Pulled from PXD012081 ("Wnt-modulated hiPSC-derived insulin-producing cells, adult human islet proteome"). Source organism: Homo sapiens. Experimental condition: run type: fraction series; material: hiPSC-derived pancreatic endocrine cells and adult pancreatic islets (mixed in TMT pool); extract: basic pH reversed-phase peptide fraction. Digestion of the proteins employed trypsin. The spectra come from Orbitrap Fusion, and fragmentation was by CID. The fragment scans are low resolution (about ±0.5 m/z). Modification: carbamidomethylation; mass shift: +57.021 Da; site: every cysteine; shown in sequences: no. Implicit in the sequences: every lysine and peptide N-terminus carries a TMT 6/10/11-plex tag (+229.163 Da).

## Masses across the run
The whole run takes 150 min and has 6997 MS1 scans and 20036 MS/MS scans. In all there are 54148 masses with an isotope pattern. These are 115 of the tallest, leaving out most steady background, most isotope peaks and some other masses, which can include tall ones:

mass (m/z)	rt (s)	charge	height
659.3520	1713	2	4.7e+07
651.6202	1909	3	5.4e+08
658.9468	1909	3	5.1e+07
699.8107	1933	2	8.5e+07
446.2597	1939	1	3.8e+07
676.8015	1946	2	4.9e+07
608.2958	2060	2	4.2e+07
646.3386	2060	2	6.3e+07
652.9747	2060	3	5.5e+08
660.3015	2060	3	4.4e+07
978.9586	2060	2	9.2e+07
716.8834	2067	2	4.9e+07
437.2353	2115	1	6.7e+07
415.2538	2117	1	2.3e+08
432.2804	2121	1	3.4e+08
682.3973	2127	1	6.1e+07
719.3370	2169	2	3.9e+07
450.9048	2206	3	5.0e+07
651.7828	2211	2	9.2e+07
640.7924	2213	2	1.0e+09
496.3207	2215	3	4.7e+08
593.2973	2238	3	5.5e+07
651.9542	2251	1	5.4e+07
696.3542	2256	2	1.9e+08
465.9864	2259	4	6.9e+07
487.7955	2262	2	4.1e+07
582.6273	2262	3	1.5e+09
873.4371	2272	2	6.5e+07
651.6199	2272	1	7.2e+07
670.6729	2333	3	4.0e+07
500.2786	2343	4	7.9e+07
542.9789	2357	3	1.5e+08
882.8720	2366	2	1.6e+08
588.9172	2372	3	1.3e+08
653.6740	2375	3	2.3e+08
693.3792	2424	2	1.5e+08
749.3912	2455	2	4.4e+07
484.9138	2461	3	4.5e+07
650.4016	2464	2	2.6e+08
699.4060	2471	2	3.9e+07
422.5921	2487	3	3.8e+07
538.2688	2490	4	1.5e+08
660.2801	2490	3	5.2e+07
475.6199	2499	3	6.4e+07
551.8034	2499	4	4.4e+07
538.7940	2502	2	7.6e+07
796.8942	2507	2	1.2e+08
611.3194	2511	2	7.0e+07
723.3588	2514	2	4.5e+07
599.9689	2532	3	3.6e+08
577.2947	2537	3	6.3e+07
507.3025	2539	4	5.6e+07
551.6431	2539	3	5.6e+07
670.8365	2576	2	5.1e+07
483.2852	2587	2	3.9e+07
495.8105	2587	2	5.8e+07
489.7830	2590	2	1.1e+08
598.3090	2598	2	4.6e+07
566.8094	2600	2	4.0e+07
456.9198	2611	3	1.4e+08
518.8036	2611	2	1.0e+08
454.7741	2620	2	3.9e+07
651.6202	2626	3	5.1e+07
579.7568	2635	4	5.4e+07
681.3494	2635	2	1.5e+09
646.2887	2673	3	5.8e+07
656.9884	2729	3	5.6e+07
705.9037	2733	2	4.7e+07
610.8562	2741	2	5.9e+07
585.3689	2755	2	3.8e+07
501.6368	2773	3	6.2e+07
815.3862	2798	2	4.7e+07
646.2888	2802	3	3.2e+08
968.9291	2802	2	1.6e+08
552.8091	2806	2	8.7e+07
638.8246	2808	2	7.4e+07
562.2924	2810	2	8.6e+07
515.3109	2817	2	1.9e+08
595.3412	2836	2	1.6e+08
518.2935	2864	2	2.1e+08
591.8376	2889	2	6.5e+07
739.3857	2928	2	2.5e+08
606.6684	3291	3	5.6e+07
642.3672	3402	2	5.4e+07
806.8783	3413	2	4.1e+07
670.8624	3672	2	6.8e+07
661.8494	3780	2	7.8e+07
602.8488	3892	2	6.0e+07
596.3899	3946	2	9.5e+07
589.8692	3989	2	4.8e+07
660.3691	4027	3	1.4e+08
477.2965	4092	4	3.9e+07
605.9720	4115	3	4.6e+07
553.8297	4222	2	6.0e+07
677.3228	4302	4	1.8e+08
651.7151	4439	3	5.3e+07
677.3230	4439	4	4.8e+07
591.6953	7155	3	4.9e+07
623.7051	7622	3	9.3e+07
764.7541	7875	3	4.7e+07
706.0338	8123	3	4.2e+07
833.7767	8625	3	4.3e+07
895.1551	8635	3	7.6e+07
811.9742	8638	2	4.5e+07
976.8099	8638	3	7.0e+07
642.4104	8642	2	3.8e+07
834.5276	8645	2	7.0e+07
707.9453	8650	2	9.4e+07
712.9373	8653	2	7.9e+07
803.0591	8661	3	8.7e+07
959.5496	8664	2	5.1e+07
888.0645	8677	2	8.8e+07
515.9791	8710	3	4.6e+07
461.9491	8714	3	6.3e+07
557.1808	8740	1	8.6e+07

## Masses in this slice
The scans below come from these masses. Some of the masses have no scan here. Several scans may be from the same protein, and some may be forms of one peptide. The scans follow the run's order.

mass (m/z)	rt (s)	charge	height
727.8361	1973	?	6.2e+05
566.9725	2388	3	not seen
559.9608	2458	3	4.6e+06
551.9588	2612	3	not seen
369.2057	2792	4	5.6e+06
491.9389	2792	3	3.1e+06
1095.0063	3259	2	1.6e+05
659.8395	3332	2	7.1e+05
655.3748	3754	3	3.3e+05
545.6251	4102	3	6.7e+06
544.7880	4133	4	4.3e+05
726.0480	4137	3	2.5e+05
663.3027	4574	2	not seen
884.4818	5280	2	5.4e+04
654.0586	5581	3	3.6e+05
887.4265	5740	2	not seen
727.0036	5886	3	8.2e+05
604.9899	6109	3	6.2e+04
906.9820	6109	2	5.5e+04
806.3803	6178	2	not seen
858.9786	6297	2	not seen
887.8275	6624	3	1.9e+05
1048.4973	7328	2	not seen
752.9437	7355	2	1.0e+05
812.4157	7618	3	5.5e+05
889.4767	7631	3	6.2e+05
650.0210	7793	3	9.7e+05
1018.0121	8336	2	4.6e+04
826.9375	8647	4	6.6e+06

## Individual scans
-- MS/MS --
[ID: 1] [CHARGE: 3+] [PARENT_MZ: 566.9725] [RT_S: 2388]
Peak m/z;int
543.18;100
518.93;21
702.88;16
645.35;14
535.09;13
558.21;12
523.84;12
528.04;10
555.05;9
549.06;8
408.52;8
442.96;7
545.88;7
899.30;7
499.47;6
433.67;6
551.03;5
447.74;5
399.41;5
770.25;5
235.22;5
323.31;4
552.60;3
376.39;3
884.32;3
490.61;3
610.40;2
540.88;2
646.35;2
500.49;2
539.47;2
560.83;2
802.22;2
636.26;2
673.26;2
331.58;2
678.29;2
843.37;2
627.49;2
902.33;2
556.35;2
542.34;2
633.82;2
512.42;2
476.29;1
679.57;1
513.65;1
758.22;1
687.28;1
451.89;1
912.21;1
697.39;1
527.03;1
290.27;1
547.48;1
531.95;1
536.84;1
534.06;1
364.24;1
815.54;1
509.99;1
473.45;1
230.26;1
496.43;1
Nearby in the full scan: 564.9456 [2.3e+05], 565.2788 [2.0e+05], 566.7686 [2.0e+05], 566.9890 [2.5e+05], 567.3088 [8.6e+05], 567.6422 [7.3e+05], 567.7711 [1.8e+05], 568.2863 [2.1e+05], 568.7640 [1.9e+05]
Candidates: no peptide assigned

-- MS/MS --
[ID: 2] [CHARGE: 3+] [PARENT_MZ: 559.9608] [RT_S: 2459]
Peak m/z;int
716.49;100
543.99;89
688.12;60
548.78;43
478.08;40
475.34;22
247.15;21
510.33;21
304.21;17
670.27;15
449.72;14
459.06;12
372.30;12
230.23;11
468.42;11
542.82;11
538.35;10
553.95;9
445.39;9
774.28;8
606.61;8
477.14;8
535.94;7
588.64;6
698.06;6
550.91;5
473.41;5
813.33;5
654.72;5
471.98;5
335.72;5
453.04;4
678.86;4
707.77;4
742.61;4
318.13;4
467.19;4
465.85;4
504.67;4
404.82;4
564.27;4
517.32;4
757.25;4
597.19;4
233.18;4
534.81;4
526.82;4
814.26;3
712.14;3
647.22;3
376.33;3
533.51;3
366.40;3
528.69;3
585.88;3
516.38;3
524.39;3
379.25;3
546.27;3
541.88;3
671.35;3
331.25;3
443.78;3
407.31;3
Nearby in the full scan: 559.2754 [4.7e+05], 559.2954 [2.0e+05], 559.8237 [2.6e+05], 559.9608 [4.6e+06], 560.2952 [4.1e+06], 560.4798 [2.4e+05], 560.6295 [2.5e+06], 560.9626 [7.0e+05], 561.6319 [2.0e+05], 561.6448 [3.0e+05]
Candidates:
  THSDSKPYGPM (0.99)
Peak annotations:
247.15	y2
304.21	y3
331.25	b1
372.30	b6+++
459.06	b8+++
467.19	y4
468.42	b2
478.08	b9+++
510.33	b10+++
548.78	b6-H2O++
564.27	y5
606.61	b7++
670.27	b4
671.35	b4 isotope
688.12	b8++
716.49	b9++

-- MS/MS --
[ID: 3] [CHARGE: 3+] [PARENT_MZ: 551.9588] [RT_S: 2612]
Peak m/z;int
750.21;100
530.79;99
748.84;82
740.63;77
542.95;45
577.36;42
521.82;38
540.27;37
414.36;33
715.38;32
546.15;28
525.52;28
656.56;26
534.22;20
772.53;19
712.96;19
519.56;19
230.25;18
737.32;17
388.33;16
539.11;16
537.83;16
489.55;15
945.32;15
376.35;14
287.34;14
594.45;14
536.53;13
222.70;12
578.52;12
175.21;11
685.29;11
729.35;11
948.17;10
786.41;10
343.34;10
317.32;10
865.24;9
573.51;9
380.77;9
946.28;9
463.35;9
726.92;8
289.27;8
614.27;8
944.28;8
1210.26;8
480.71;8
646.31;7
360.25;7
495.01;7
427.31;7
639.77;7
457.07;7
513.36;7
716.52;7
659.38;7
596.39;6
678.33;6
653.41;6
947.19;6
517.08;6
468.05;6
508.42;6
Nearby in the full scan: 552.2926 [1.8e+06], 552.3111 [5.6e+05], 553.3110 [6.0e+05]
Candidates:
  LAYCQSEELRR (0.99)
Peak annotations:
175.21	y1
222.70	y3++
287.34	y4++
343.34	b1
414.36	b2 or y9+++
427.31	y3-NH3
539.11	y8++
546.15	parent-H2O+++
573.51	y4
577.36	b3
578.52	b3 isotope
653.41	b9-H2O++
656.56	y10++
737.32	b4
740.63	b10++

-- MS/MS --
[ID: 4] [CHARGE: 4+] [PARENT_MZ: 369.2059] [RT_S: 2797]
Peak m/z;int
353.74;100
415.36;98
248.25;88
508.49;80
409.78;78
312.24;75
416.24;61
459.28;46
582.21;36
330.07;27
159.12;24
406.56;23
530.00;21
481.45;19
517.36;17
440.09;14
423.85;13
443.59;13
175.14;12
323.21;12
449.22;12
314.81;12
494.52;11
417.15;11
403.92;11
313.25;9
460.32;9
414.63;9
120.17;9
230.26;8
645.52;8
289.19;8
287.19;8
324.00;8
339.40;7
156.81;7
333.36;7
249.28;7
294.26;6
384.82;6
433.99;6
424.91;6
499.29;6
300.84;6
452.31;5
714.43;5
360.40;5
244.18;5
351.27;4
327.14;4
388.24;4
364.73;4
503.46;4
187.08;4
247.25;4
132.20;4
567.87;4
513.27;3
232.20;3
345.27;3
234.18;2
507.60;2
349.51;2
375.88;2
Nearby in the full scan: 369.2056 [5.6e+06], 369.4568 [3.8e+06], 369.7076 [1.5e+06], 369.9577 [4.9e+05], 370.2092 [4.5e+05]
Candidates:
  GQRGGGSWRAGR (0.95)
Peak annotations:
159.12	Imm-W
175.14	y1
230.26	y4++
232.20	y2
287.19	b1
314.81	b4++
323.21	y5++
415.36	b2 or b7++
423.85	y8++
452.31	y9++
459.28	y4
460.32	y4 isotope
508.49	b8++
645.52	y5

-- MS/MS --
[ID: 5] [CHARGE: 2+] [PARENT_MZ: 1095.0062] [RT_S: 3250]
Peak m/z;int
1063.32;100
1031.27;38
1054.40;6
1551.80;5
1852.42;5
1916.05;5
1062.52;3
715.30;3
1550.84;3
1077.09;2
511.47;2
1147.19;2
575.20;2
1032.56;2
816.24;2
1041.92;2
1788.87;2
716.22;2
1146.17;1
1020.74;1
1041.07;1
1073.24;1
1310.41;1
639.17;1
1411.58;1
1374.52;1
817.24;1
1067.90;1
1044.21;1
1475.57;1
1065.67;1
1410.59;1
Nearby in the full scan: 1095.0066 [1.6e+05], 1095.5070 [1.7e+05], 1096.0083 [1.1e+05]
Candidates:
  M(+15.99)M(+15.99)DYLQGSGETPQTDVR (0.90)
Peak annotations:
639.17	b3
715.30	y6
716.22	y6 isotope
1550.84	y14
1916.05	b15

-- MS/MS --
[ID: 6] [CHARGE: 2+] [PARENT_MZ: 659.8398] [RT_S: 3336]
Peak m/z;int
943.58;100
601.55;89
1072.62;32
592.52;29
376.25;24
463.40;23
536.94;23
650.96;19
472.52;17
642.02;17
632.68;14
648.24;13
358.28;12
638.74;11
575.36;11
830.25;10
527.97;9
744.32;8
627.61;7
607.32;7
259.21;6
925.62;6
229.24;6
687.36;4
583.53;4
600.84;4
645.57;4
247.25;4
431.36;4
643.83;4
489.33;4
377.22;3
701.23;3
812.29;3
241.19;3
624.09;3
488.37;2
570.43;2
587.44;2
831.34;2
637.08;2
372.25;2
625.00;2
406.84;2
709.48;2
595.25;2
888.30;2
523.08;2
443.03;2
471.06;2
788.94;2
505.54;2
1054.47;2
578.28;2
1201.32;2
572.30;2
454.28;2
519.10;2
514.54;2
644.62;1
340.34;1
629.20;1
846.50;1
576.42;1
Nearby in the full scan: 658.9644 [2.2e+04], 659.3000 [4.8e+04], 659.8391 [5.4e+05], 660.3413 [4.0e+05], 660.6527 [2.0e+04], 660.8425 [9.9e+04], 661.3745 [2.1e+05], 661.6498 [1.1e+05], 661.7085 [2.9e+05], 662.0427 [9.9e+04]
Candidates:
  GGSGSGPTIEEV (0.99)
Peak annotations:
229.24	y2-H2O
247.25	y2
259.21	a1
358.28	y3-H2O
376.25	y3
377.22	y3 isotope
431.36	b3
488.37	b4
489.33	y4
575.36	b5
576.42	b5 isotope
650.96	parent-H2O++
687.36	y6
744.32	y7
925.62	b9-H2O
943.58	b9
1072.62	b10

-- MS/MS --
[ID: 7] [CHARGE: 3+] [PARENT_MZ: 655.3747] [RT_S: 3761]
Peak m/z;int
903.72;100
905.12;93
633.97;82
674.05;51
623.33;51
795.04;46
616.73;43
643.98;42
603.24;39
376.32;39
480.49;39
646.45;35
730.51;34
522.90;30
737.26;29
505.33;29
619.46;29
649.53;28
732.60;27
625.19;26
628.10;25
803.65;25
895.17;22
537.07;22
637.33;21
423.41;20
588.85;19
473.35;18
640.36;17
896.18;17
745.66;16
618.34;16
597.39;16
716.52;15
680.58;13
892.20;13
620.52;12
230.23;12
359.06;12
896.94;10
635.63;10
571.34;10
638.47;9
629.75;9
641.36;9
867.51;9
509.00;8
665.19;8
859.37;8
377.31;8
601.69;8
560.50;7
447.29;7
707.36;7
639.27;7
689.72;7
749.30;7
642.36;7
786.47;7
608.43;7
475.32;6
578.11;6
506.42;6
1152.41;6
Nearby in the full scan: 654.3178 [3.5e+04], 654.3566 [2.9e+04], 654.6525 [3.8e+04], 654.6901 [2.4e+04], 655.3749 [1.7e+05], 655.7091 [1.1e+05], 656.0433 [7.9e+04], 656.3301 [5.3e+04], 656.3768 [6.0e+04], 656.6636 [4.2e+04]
Candidates:
  EKENLCNLEK (0.99)
Peak annotations:
359.06	b2++ or b1
376.32	y1
377.31	y1 isotope
423.41	b3++
480.49	b4++
505.33	y2
506.42	y2 isotope
537.07	b5++
560.50	y7++
616.73	b6++
618.34	y3
625.19	y8++
649.53	parent-H2O+++
674.05	b7++
716.52	b2
730.51	b8++
732.60	y4
795.04	b9++
803.65	y9++

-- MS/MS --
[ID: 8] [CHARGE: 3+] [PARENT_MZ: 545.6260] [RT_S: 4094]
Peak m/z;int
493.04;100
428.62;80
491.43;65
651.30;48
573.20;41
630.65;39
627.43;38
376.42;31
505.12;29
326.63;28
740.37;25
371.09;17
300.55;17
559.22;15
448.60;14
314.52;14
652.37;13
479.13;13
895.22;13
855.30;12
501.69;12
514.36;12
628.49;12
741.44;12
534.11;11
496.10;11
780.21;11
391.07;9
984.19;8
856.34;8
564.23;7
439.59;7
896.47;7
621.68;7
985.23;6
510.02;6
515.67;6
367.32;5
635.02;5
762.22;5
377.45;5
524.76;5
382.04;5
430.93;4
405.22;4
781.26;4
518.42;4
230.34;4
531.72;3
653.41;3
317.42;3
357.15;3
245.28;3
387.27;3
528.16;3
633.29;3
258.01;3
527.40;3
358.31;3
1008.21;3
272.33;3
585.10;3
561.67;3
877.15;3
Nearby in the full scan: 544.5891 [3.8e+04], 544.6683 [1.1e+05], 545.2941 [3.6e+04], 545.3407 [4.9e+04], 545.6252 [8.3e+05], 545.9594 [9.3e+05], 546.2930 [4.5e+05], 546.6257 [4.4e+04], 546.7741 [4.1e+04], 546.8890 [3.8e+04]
Candidates:
  HFILDECDK (0.99)
Peak annotations:
314.52	b3++
367.32	b1
371.09	b4++
376.42	y1
377.45	y1 isotope
391.07	y4++
428.62	b5++
448.60	y5++
491.43	y2
493.04	b6++
505.12	y6++
514.36	b2
573.20	b7++
627.43	b3
628.49	b3 isotope
630.65	b8++
633.29	y3-H2O
635.02	y8++
651.30	y3
652.37	y3 isotope
740.37	b4
741.44	b4 isotope
780.21	y4
781.26	y4 isotope
855.30	b5
856.34	b5 isotope
895.22	y5

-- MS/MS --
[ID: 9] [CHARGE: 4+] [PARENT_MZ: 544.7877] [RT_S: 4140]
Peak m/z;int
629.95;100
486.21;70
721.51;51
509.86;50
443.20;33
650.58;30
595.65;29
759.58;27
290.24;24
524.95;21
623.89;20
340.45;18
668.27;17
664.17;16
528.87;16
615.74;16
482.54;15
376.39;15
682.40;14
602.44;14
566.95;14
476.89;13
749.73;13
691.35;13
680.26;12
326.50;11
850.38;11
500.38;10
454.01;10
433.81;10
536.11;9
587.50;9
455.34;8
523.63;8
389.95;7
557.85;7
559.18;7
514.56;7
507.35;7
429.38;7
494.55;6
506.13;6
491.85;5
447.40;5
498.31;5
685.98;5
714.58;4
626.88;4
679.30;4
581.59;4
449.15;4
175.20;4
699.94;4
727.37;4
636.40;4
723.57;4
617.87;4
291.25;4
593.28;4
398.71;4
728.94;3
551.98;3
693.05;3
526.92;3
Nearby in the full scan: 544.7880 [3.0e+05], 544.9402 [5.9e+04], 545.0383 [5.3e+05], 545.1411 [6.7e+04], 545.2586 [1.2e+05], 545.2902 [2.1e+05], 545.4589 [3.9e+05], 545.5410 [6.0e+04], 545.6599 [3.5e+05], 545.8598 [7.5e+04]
Candidates:
  AQLHVQGLLHEAGSTDDR (0.99)
Peak annotations:
175.20	y1
290.24	y2
340.45	b4++
429.38	b2
443.20	b10+++
454.01	b6++
482.54	b7++
486.21	b11+++
500.38	y14+++
509.86	b12+++
514.56	a3
593.28	y5
595.65	b9++
629.95	b16+++
650.58	y6
664.17	b10++
668.27	b17+++
699.94	y13++
721.51	y7
749.73	y14++
850.38	y8

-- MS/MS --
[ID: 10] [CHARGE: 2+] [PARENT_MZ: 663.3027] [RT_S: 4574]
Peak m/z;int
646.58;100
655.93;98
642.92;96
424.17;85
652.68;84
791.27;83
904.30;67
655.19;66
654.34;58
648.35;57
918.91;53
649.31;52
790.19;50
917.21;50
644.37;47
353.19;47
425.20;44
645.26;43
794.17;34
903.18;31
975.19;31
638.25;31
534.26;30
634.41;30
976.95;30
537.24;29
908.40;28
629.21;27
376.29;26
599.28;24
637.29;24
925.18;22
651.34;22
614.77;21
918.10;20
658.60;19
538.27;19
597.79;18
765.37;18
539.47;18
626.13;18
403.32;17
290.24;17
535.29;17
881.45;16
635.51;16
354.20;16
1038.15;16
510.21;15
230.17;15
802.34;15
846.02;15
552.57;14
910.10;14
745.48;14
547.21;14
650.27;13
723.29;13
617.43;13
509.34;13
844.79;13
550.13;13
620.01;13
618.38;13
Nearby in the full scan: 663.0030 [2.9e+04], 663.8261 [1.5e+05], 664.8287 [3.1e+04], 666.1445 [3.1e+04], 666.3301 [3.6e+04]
Candidates: not identified

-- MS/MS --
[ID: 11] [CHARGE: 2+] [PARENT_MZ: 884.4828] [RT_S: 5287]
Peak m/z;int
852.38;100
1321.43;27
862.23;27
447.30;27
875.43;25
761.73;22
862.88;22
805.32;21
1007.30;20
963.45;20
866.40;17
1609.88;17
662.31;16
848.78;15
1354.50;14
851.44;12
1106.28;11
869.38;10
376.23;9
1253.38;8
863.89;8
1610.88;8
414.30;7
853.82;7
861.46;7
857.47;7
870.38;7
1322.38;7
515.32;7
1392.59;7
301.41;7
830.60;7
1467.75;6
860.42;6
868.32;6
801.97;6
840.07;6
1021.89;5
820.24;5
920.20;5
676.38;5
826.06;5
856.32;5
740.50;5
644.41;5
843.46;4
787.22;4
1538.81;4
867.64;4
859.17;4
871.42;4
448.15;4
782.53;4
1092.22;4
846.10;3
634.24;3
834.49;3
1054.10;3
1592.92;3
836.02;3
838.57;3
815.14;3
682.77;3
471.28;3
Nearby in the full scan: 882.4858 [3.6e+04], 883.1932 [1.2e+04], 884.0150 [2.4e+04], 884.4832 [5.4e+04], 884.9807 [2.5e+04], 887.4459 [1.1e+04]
Candidates:
  AITFVSDENDAK (0.99)
Peak annotations:
376.23	y1
414.30	b2
447.30	y2
448.15	y2 isotope
515.32	b3
634.24	a4
644.41	b4-H2O
662.31	b4
676.38	y4
787.22	y5-H2O
805.32	y5
830.60	b6-H2O
875.43	parent-H2O++
963.45	b7
1007.30	y7
1106.28	y8
1253.38	y9
1321.43	b10
1322.38	b10 isotope
1354.50	y10
1392.59	b11
1467.75	y11

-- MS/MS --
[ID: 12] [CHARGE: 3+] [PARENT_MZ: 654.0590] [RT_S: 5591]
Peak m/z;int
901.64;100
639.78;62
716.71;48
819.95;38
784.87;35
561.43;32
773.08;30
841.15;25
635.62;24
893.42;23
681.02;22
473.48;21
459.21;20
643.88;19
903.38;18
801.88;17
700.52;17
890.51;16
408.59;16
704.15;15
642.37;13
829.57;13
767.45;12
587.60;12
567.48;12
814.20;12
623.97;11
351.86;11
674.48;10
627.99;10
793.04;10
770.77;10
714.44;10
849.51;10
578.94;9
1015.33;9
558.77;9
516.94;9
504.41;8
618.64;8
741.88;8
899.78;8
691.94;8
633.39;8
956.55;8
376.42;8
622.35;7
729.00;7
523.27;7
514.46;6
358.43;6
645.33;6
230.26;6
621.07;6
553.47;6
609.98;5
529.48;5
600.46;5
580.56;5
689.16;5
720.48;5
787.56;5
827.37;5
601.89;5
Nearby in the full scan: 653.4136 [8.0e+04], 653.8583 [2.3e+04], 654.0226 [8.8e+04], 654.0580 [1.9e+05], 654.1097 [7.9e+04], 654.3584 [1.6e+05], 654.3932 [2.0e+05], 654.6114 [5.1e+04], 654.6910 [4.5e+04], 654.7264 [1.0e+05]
Candidates:
  QKTESTLNALLQR (0.99)
Peak annotations:
473.48	b4++
516.94	b5++
529.48	y4
567.48	b6++
600.46	y5
681.02	b8++
714.44	y6
716.71	b9++
773.08	b10++
801.88	y12++
827.37	y7
829.57	b11++
893.42	b12++

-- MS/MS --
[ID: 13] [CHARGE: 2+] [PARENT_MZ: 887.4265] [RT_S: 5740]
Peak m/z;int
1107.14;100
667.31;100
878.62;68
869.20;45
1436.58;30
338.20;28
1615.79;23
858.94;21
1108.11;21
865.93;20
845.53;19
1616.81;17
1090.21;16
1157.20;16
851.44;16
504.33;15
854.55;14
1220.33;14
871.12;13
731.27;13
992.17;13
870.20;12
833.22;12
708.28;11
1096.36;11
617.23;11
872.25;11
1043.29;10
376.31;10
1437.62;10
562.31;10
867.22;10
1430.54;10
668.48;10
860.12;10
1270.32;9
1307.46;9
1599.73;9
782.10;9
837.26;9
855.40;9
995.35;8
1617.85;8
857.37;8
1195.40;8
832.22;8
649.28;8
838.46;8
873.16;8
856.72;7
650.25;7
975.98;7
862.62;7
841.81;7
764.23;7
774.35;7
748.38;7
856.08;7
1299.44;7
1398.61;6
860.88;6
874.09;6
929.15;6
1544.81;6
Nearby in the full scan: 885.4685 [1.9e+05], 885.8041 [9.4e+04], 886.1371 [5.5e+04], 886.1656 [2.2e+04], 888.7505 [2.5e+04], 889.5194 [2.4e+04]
Candidates:
  NCLNNFDLSEYR (0.99)
Peak annotations:
338.20	y2
504.33	b2
617.23	b3
649.28	y5-H2O
667.31	y5
668.48	y5 isotope
731.27	b4
764.23	y6-H2O
782.10	y6
845.53	b5
878.62	parent-H2O++
929.15	y7
992.17	b6
1043.29	y8
1107.14	b7
1108.11	b7 isotope
1157.20	y9
1220.33	b8
1270.32	y10
1307.46	b9
1430.54	y11
1436.58	b10
1437.62	b10 isotope
1599.73	b11

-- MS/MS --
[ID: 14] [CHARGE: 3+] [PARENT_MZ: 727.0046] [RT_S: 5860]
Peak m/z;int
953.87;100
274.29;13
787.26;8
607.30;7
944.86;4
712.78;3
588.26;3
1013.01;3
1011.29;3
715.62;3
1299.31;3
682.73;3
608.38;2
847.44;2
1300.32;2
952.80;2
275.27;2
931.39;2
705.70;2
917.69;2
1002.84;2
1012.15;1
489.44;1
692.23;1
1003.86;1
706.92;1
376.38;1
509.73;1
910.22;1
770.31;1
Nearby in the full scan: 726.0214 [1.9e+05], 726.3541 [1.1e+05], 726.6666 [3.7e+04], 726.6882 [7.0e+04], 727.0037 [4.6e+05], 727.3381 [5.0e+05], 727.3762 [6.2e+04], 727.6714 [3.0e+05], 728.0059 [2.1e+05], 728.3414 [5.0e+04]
Candidates:
  MMDYLQGSGETPQTDVR + a sodium ion in place of a proton (+21.982 Da) (site open) (0.40)
Peak annotations:
274.29	y2
607.30	b3
608.38	b3 isotope
682.73	b10++
715.62	y6
787.26	y14++
953.87	b15++
1011.29	b6
1012.15	b6 isotope

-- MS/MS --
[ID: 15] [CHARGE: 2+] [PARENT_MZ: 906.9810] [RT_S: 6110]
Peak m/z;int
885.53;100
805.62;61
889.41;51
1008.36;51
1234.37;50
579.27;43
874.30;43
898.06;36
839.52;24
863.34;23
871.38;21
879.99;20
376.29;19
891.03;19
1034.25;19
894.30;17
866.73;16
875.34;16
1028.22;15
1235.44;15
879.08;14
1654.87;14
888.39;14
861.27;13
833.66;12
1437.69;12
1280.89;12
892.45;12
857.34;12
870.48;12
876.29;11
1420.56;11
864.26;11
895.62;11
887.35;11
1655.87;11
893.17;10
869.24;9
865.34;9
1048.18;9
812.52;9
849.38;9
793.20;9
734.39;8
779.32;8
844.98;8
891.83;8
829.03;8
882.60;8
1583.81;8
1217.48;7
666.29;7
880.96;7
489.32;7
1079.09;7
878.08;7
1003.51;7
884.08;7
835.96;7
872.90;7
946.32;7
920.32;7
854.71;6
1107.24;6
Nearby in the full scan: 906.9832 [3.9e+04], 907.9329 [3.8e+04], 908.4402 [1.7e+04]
Candidates:
  YADSLNDANMLK (0.99)
Peak annotations:
376.29	y1
489.32	y2
579.27	b3
666.29	b4
734.39	y4
779.32	b5
805.62	y5
893.17	b6
898.06	parent-H2O++
920.32	y6
1008.36	b7
1034.25	y7
1217.48	y9-NH3
1234.37	y9
1235.44	y9 isotope
1420.56	y11 or b11-NH3
1437.69	b11

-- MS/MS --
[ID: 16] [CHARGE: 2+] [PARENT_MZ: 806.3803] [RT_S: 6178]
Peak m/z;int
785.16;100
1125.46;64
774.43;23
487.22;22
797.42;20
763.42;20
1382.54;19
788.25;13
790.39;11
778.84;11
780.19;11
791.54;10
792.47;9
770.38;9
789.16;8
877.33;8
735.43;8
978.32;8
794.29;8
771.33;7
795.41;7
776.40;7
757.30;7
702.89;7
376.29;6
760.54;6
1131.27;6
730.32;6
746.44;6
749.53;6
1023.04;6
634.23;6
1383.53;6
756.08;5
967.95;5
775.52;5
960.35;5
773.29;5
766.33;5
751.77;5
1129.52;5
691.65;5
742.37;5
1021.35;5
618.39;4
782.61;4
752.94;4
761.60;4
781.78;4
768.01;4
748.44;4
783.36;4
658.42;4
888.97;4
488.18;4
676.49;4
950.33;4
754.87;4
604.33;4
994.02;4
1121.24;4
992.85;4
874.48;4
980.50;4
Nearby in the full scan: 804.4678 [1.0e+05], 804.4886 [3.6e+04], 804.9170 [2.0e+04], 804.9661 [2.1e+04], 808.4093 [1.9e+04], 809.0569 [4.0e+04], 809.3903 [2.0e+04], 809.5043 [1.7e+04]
Candidates:
  VAFAQMTM(+15.99)PCPN (0.99)
Peak annotations:
487.22	y4
488.18	y4 isotope
618.39	b4
634.23	y5
746.44	b5
797.42	parent-H2O++
877.33	b6
960.35	b7-H2O
978.32	b7
1125.46	b8
1382.54	b10
1383.53	b10 isotope

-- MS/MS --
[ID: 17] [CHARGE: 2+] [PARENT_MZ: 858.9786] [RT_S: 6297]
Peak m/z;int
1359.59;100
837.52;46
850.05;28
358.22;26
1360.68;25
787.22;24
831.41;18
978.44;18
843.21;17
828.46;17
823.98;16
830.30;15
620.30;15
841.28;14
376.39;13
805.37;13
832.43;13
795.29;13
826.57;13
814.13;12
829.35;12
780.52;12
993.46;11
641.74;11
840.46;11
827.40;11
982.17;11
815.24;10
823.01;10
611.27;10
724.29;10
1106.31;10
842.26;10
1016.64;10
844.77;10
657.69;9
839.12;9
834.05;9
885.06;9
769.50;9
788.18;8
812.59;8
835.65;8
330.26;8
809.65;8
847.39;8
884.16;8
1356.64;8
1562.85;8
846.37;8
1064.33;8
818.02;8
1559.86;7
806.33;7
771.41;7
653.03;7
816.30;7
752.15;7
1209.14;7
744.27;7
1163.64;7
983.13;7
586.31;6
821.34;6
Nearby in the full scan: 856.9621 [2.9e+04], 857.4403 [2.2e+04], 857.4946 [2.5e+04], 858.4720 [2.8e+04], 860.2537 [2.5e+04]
Candidates:
  QPGVLIQVYEGER (0.99)
Peak annotations:
330.26	a1
358.22	b1
611.27	b4
653.03	y5
724.29	b5
752.15	y6
809.65	a6
837.52	b6
850.05	parent-H2O++
993.46	y8
1106.31	y9
1356.64	b10
1359.59	y12
1360.68	y12 isotope

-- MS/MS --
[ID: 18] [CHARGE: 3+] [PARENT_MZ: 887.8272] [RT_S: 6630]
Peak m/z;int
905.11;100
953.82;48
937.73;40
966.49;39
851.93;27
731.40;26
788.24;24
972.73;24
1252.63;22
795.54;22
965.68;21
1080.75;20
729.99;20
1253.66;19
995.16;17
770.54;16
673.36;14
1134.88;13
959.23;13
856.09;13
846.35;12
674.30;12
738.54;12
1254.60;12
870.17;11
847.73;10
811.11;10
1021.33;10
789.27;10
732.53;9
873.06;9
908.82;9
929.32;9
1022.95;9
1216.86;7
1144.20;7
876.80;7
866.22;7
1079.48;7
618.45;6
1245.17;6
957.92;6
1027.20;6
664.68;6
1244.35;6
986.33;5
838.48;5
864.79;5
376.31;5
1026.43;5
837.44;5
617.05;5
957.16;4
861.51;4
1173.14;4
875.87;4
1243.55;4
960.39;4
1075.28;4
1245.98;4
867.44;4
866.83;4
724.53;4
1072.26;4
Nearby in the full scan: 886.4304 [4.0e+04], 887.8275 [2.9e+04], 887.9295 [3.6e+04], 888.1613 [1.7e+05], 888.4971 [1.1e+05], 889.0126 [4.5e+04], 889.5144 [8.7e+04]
Candidates:
  SLQDDSKNENLLDLNQK (0.99)
Peak annotations:
376.31	y1
618.45	y3
673.36	b4
731.40	y4
732.53	y4 isotope
738.54	b9++
788.24	b5
789.27	b5 isotope
795.54	b10++
846.35	y5
851.93	b11++
908.82	b12++
937.73	y12++
959.23	y6
960.39	y6 isotope
966.49	b13++
995.16	y13++
1022.95	b14++
1079.48	b15++
1173.14	y16++

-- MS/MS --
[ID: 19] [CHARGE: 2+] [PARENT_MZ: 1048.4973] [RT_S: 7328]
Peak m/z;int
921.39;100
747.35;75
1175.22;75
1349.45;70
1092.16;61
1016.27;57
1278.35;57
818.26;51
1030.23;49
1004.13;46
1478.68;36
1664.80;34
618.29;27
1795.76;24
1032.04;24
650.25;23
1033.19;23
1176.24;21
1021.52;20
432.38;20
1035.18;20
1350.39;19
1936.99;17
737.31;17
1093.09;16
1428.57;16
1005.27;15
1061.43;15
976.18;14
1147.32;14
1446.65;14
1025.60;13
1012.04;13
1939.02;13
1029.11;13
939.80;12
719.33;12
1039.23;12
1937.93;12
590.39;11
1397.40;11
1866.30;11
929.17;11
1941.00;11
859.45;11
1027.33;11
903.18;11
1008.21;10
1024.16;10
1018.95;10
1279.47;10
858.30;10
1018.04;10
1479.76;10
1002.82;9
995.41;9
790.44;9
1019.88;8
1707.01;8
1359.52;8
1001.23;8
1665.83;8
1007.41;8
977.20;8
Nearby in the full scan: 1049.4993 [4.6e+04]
Candidates:
  AMWEAWGNPSSPYSAGR (0.99)
Peak annotations:
432.38	b2
590.39	a3
618.29	b3
650.25	y6
719.33	a4 or y7-H2O
737.31	y7
747.35	b4
790.44	a5
818.26	b5
921.39	y9
1004.13	b6
1005.27	b6 isotope
1035.18	y10
1061.43	b7
1092.16	y11
1093.09	y11 isotope
1175.22	b8
1176.24	b8 isotope
1278.35	y12
1279.47	y12 isotope
1349.45	y13
1350.39	y13 isotope
1359.52	b10
1428.57	b11-H2O
1446.65	b11
1478.68	y14
1479.76	y14 isotope
1664.80	y15
1665.83	y15 isotope
1707.01	b13
1795.76	y16

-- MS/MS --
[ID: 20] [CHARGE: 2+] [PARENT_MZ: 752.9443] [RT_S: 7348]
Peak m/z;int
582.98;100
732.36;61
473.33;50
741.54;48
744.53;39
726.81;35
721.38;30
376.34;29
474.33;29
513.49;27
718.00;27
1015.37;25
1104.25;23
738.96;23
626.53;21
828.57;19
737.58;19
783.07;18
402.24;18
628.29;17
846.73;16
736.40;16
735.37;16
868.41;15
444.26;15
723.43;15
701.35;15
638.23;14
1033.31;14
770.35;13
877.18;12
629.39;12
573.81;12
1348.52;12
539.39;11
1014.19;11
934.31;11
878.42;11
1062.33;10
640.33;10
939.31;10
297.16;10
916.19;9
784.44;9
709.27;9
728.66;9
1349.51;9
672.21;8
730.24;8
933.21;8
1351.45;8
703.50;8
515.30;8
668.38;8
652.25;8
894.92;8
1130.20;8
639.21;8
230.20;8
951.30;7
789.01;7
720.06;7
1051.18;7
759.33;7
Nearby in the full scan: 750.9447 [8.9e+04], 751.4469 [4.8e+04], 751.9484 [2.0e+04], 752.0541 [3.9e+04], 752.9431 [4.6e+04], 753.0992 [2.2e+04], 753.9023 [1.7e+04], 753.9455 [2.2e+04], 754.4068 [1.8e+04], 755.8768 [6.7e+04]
Candidates:
  VDALMSSVPK (0.99)
Peak annotations:
376.34	y1
444.26	b2
473.33	y2
515.30	b3
628.29	b4
741.54	b5-H2O
759.33	b5
828.57	b6-H2O

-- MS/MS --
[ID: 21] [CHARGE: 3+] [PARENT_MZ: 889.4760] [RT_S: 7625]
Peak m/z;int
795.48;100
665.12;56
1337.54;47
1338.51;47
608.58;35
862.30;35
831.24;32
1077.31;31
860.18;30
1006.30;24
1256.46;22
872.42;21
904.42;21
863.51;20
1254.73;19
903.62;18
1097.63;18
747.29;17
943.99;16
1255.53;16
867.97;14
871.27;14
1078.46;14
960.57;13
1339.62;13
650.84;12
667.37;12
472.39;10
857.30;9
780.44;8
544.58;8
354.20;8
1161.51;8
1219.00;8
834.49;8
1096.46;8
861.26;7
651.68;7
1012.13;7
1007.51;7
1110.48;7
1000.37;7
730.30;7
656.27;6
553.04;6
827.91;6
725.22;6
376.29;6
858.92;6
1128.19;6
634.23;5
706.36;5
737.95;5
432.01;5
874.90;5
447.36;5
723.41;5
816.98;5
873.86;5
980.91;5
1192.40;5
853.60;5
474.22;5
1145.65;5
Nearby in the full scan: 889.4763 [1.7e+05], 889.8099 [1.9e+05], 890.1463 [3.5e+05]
Candidates:
  DECLLPCKDAPELGYAK (0.99)
Peak annotations:
474.22	b2
634.23	b3
667.37	y4
737.95	b8++
747.29	b4
780.44	y5
795.48	b9++
831.24	b10++
860.18	b5
861.26	b5 isotope
904.42	y12++
943.99	b12++
960.57	y13++
1000.37	b13++
1006.30	y7
1077.31	y8
1078.46	y8 isotope
1110.48	b15++
1161.51	y16++
1192.40	y9

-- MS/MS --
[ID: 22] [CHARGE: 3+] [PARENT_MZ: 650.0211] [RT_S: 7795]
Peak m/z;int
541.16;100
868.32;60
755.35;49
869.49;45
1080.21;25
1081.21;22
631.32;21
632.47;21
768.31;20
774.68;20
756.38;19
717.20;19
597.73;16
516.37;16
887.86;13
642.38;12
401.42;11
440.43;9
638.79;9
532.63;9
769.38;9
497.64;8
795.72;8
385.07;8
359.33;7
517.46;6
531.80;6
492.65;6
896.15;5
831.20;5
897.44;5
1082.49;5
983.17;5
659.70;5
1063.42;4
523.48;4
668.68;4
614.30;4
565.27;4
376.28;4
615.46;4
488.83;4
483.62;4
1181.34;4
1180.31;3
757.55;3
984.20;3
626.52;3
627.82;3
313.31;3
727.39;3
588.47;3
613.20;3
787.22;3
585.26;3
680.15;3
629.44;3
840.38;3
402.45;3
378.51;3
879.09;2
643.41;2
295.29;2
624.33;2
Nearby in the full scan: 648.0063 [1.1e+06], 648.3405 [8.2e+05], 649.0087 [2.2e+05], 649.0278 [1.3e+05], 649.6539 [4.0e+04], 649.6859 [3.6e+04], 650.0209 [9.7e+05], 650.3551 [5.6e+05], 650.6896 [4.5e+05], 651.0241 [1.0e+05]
Candidates:
  EPWLLPSQHN(+0.98)DIIR (0.98)
Peak annotations:
359.33	b1
401.42	y3
402.45	y3 isotope
516.37	y4
517.46	y4 isotope
541.16	y9++
597.73	y10++
624.33	b3-H2O
631.32	y5
642.38	b3
643.41	b3 isotope
717.20	b10++
755.35	b4
756.38	b4 isotope
768.31	y6
769.38	y6 isotope
774.68	b11++
868.32	b5
887.86	b13++

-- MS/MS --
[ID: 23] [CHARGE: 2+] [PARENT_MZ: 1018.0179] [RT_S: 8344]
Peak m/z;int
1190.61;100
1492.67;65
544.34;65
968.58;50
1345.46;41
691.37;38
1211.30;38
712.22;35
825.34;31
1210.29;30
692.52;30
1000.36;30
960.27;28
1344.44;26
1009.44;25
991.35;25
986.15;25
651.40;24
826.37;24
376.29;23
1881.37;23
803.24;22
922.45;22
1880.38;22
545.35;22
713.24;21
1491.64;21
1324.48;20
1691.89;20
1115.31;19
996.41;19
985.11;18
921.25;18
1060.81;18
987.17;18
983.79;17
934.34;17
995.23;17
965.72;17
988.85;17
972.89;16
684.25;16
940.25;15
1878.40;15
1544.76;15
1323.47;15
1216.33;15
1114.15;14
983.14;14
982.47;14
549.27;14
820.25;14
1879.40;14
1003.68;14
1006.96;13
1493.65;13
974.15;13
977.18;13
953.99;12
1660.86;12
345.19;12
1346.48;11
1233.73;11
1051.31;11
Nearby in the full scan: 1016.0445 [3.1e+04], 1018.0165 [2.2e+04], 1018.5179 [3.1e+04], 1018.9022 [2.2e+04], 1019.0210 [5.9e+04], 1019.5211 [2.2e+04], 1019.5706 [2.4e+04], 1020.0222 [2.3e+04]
Candidates:
  DFGYICETEFPAK (0.99)
Peak annotations:
345.19	b1
376.29	y1
544.34	y3
545.35	y3 isotope
549.27	b3
684.25	a4
691.37	y4
712.22	b4
713.24	b4 isotope
820.25	y5
825.34	b5
921.25	y6
1210.29	y8
1323.47	y9
1344.44	b9
1491.64	b10

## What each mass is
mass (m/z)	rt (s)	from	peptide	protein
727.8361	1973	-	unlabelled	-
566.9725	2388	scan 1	unlabelled	-
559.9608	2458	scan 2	THSDSKPYGPM	GANAB
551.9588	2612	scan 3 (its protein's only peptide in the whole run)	LAYCQSEELRR	PRIM2 (rests on one peptide)
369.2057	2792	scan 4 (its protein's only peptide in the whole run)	GQRGGGSWRAGR	PRR20G (rests on one peptide)
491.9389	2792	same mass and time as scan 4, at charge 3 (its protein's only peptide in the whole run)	GQRGGGSWRAGR	PRR20G (rests on one peptide)
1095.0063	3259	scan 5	M(+15.99)M(+15.99)DYLQGSGETPQTDVR	GANAB
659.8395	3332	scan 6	GGSGSGPTIEEV	HSPA1A
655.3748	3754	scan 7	EKENLCNLEK	PHLDB2
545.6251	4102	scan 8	HFILDECDK	DDX39B
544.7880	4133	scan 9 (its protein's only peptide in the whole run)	AQLHVQGLLHEAGSTDDR	SPNS1 (rests on one peptide)
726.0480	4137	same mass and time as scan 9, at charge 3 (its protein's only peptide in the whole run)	AQLHVQGLLHEAGSTDDR	SPNS1 (rests on one peptide)
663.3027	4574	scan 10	unlabelled	-
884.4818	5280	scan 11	AITFVSDENDAK	DDX39B (or a close relative)
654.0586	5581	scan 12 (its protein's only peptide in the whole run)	QKTESTLNALLQR	NPTX2 (rests on one peptide)
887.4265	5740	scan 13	NCLNNFDLSEYR	MYO5C
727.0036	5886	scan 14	MMDYLQGSGETPQTDVR with a sodium ion in place of a proton (+21.982 Da); the site is not settled (only a guess)	GANAB, if the peptide is right
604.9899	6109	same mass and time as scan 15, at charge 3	YADSLNDANMLK	MYO5C
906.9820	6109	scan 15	YADSLNDANMLK	MYO5C
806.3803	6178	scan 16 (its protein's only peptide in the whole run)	VAFAQMTM(+15.99)PCPN	ABCF3 (rests on one peptide)
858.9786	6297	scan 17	QPGVLIQVYEGER	HSPA1A (or a close relative)
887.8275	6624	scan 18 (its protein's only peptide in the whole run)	SLQDDSKNENLLDLNQK	BLTP2 (rests on one peptide)
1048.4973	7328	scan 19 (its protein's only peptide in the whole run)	AMWEAWGNPSSPYSAGR	SCLY (rests on one peptide)
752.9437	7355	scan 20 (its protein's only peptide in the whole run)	VDALMSSVPK	UGGT2 (rests on one peptide)
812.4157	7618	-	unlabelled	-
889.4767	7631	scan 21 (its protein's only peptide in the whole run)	DECLLPCKDAPELGYAK	NPLOC4 (rests on one peptide)
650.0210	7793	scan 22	EPWLLPSQHN(+0.98)DIIR	GANAB
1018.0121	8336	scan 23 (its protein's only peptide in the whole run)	DFGYICETEFPAK	TFAP2B (rests on one peptide)
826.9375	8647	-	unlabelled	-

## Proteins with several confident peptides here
- Scans 2, 5 and 22: 3 peptides of Neutral alpha-glucosidase AB (GANAB, Q14697). These scans cover residues 232-242, 338-354 and 685-698 of its 944 residues. Scan 14 may belong here too.
- Scans 6 and 17: 2 peptides of Heat shock 70 kDa protein 1A (HSPA1A, P0DMV8). These scans cover residues 435-447 and 629-640 of its 641 residues. 1 of the peptides could also come from a close relative.
- Scans 8 and 11: 2 peptides of Spliceosome RNA helicase DDX39B (DDX39B, Q13838). These scans cover residues 192-200 and 387-398 of its 428 residues. 1 of the peptides could also come from a close relative.
- Scans 13 and 15: 2 peptides of Unconventional myosin-Vc (MYO5C, Q9NQX4). These scans cover residues 1406-1417 and 1475-1486 of its 1742 residues.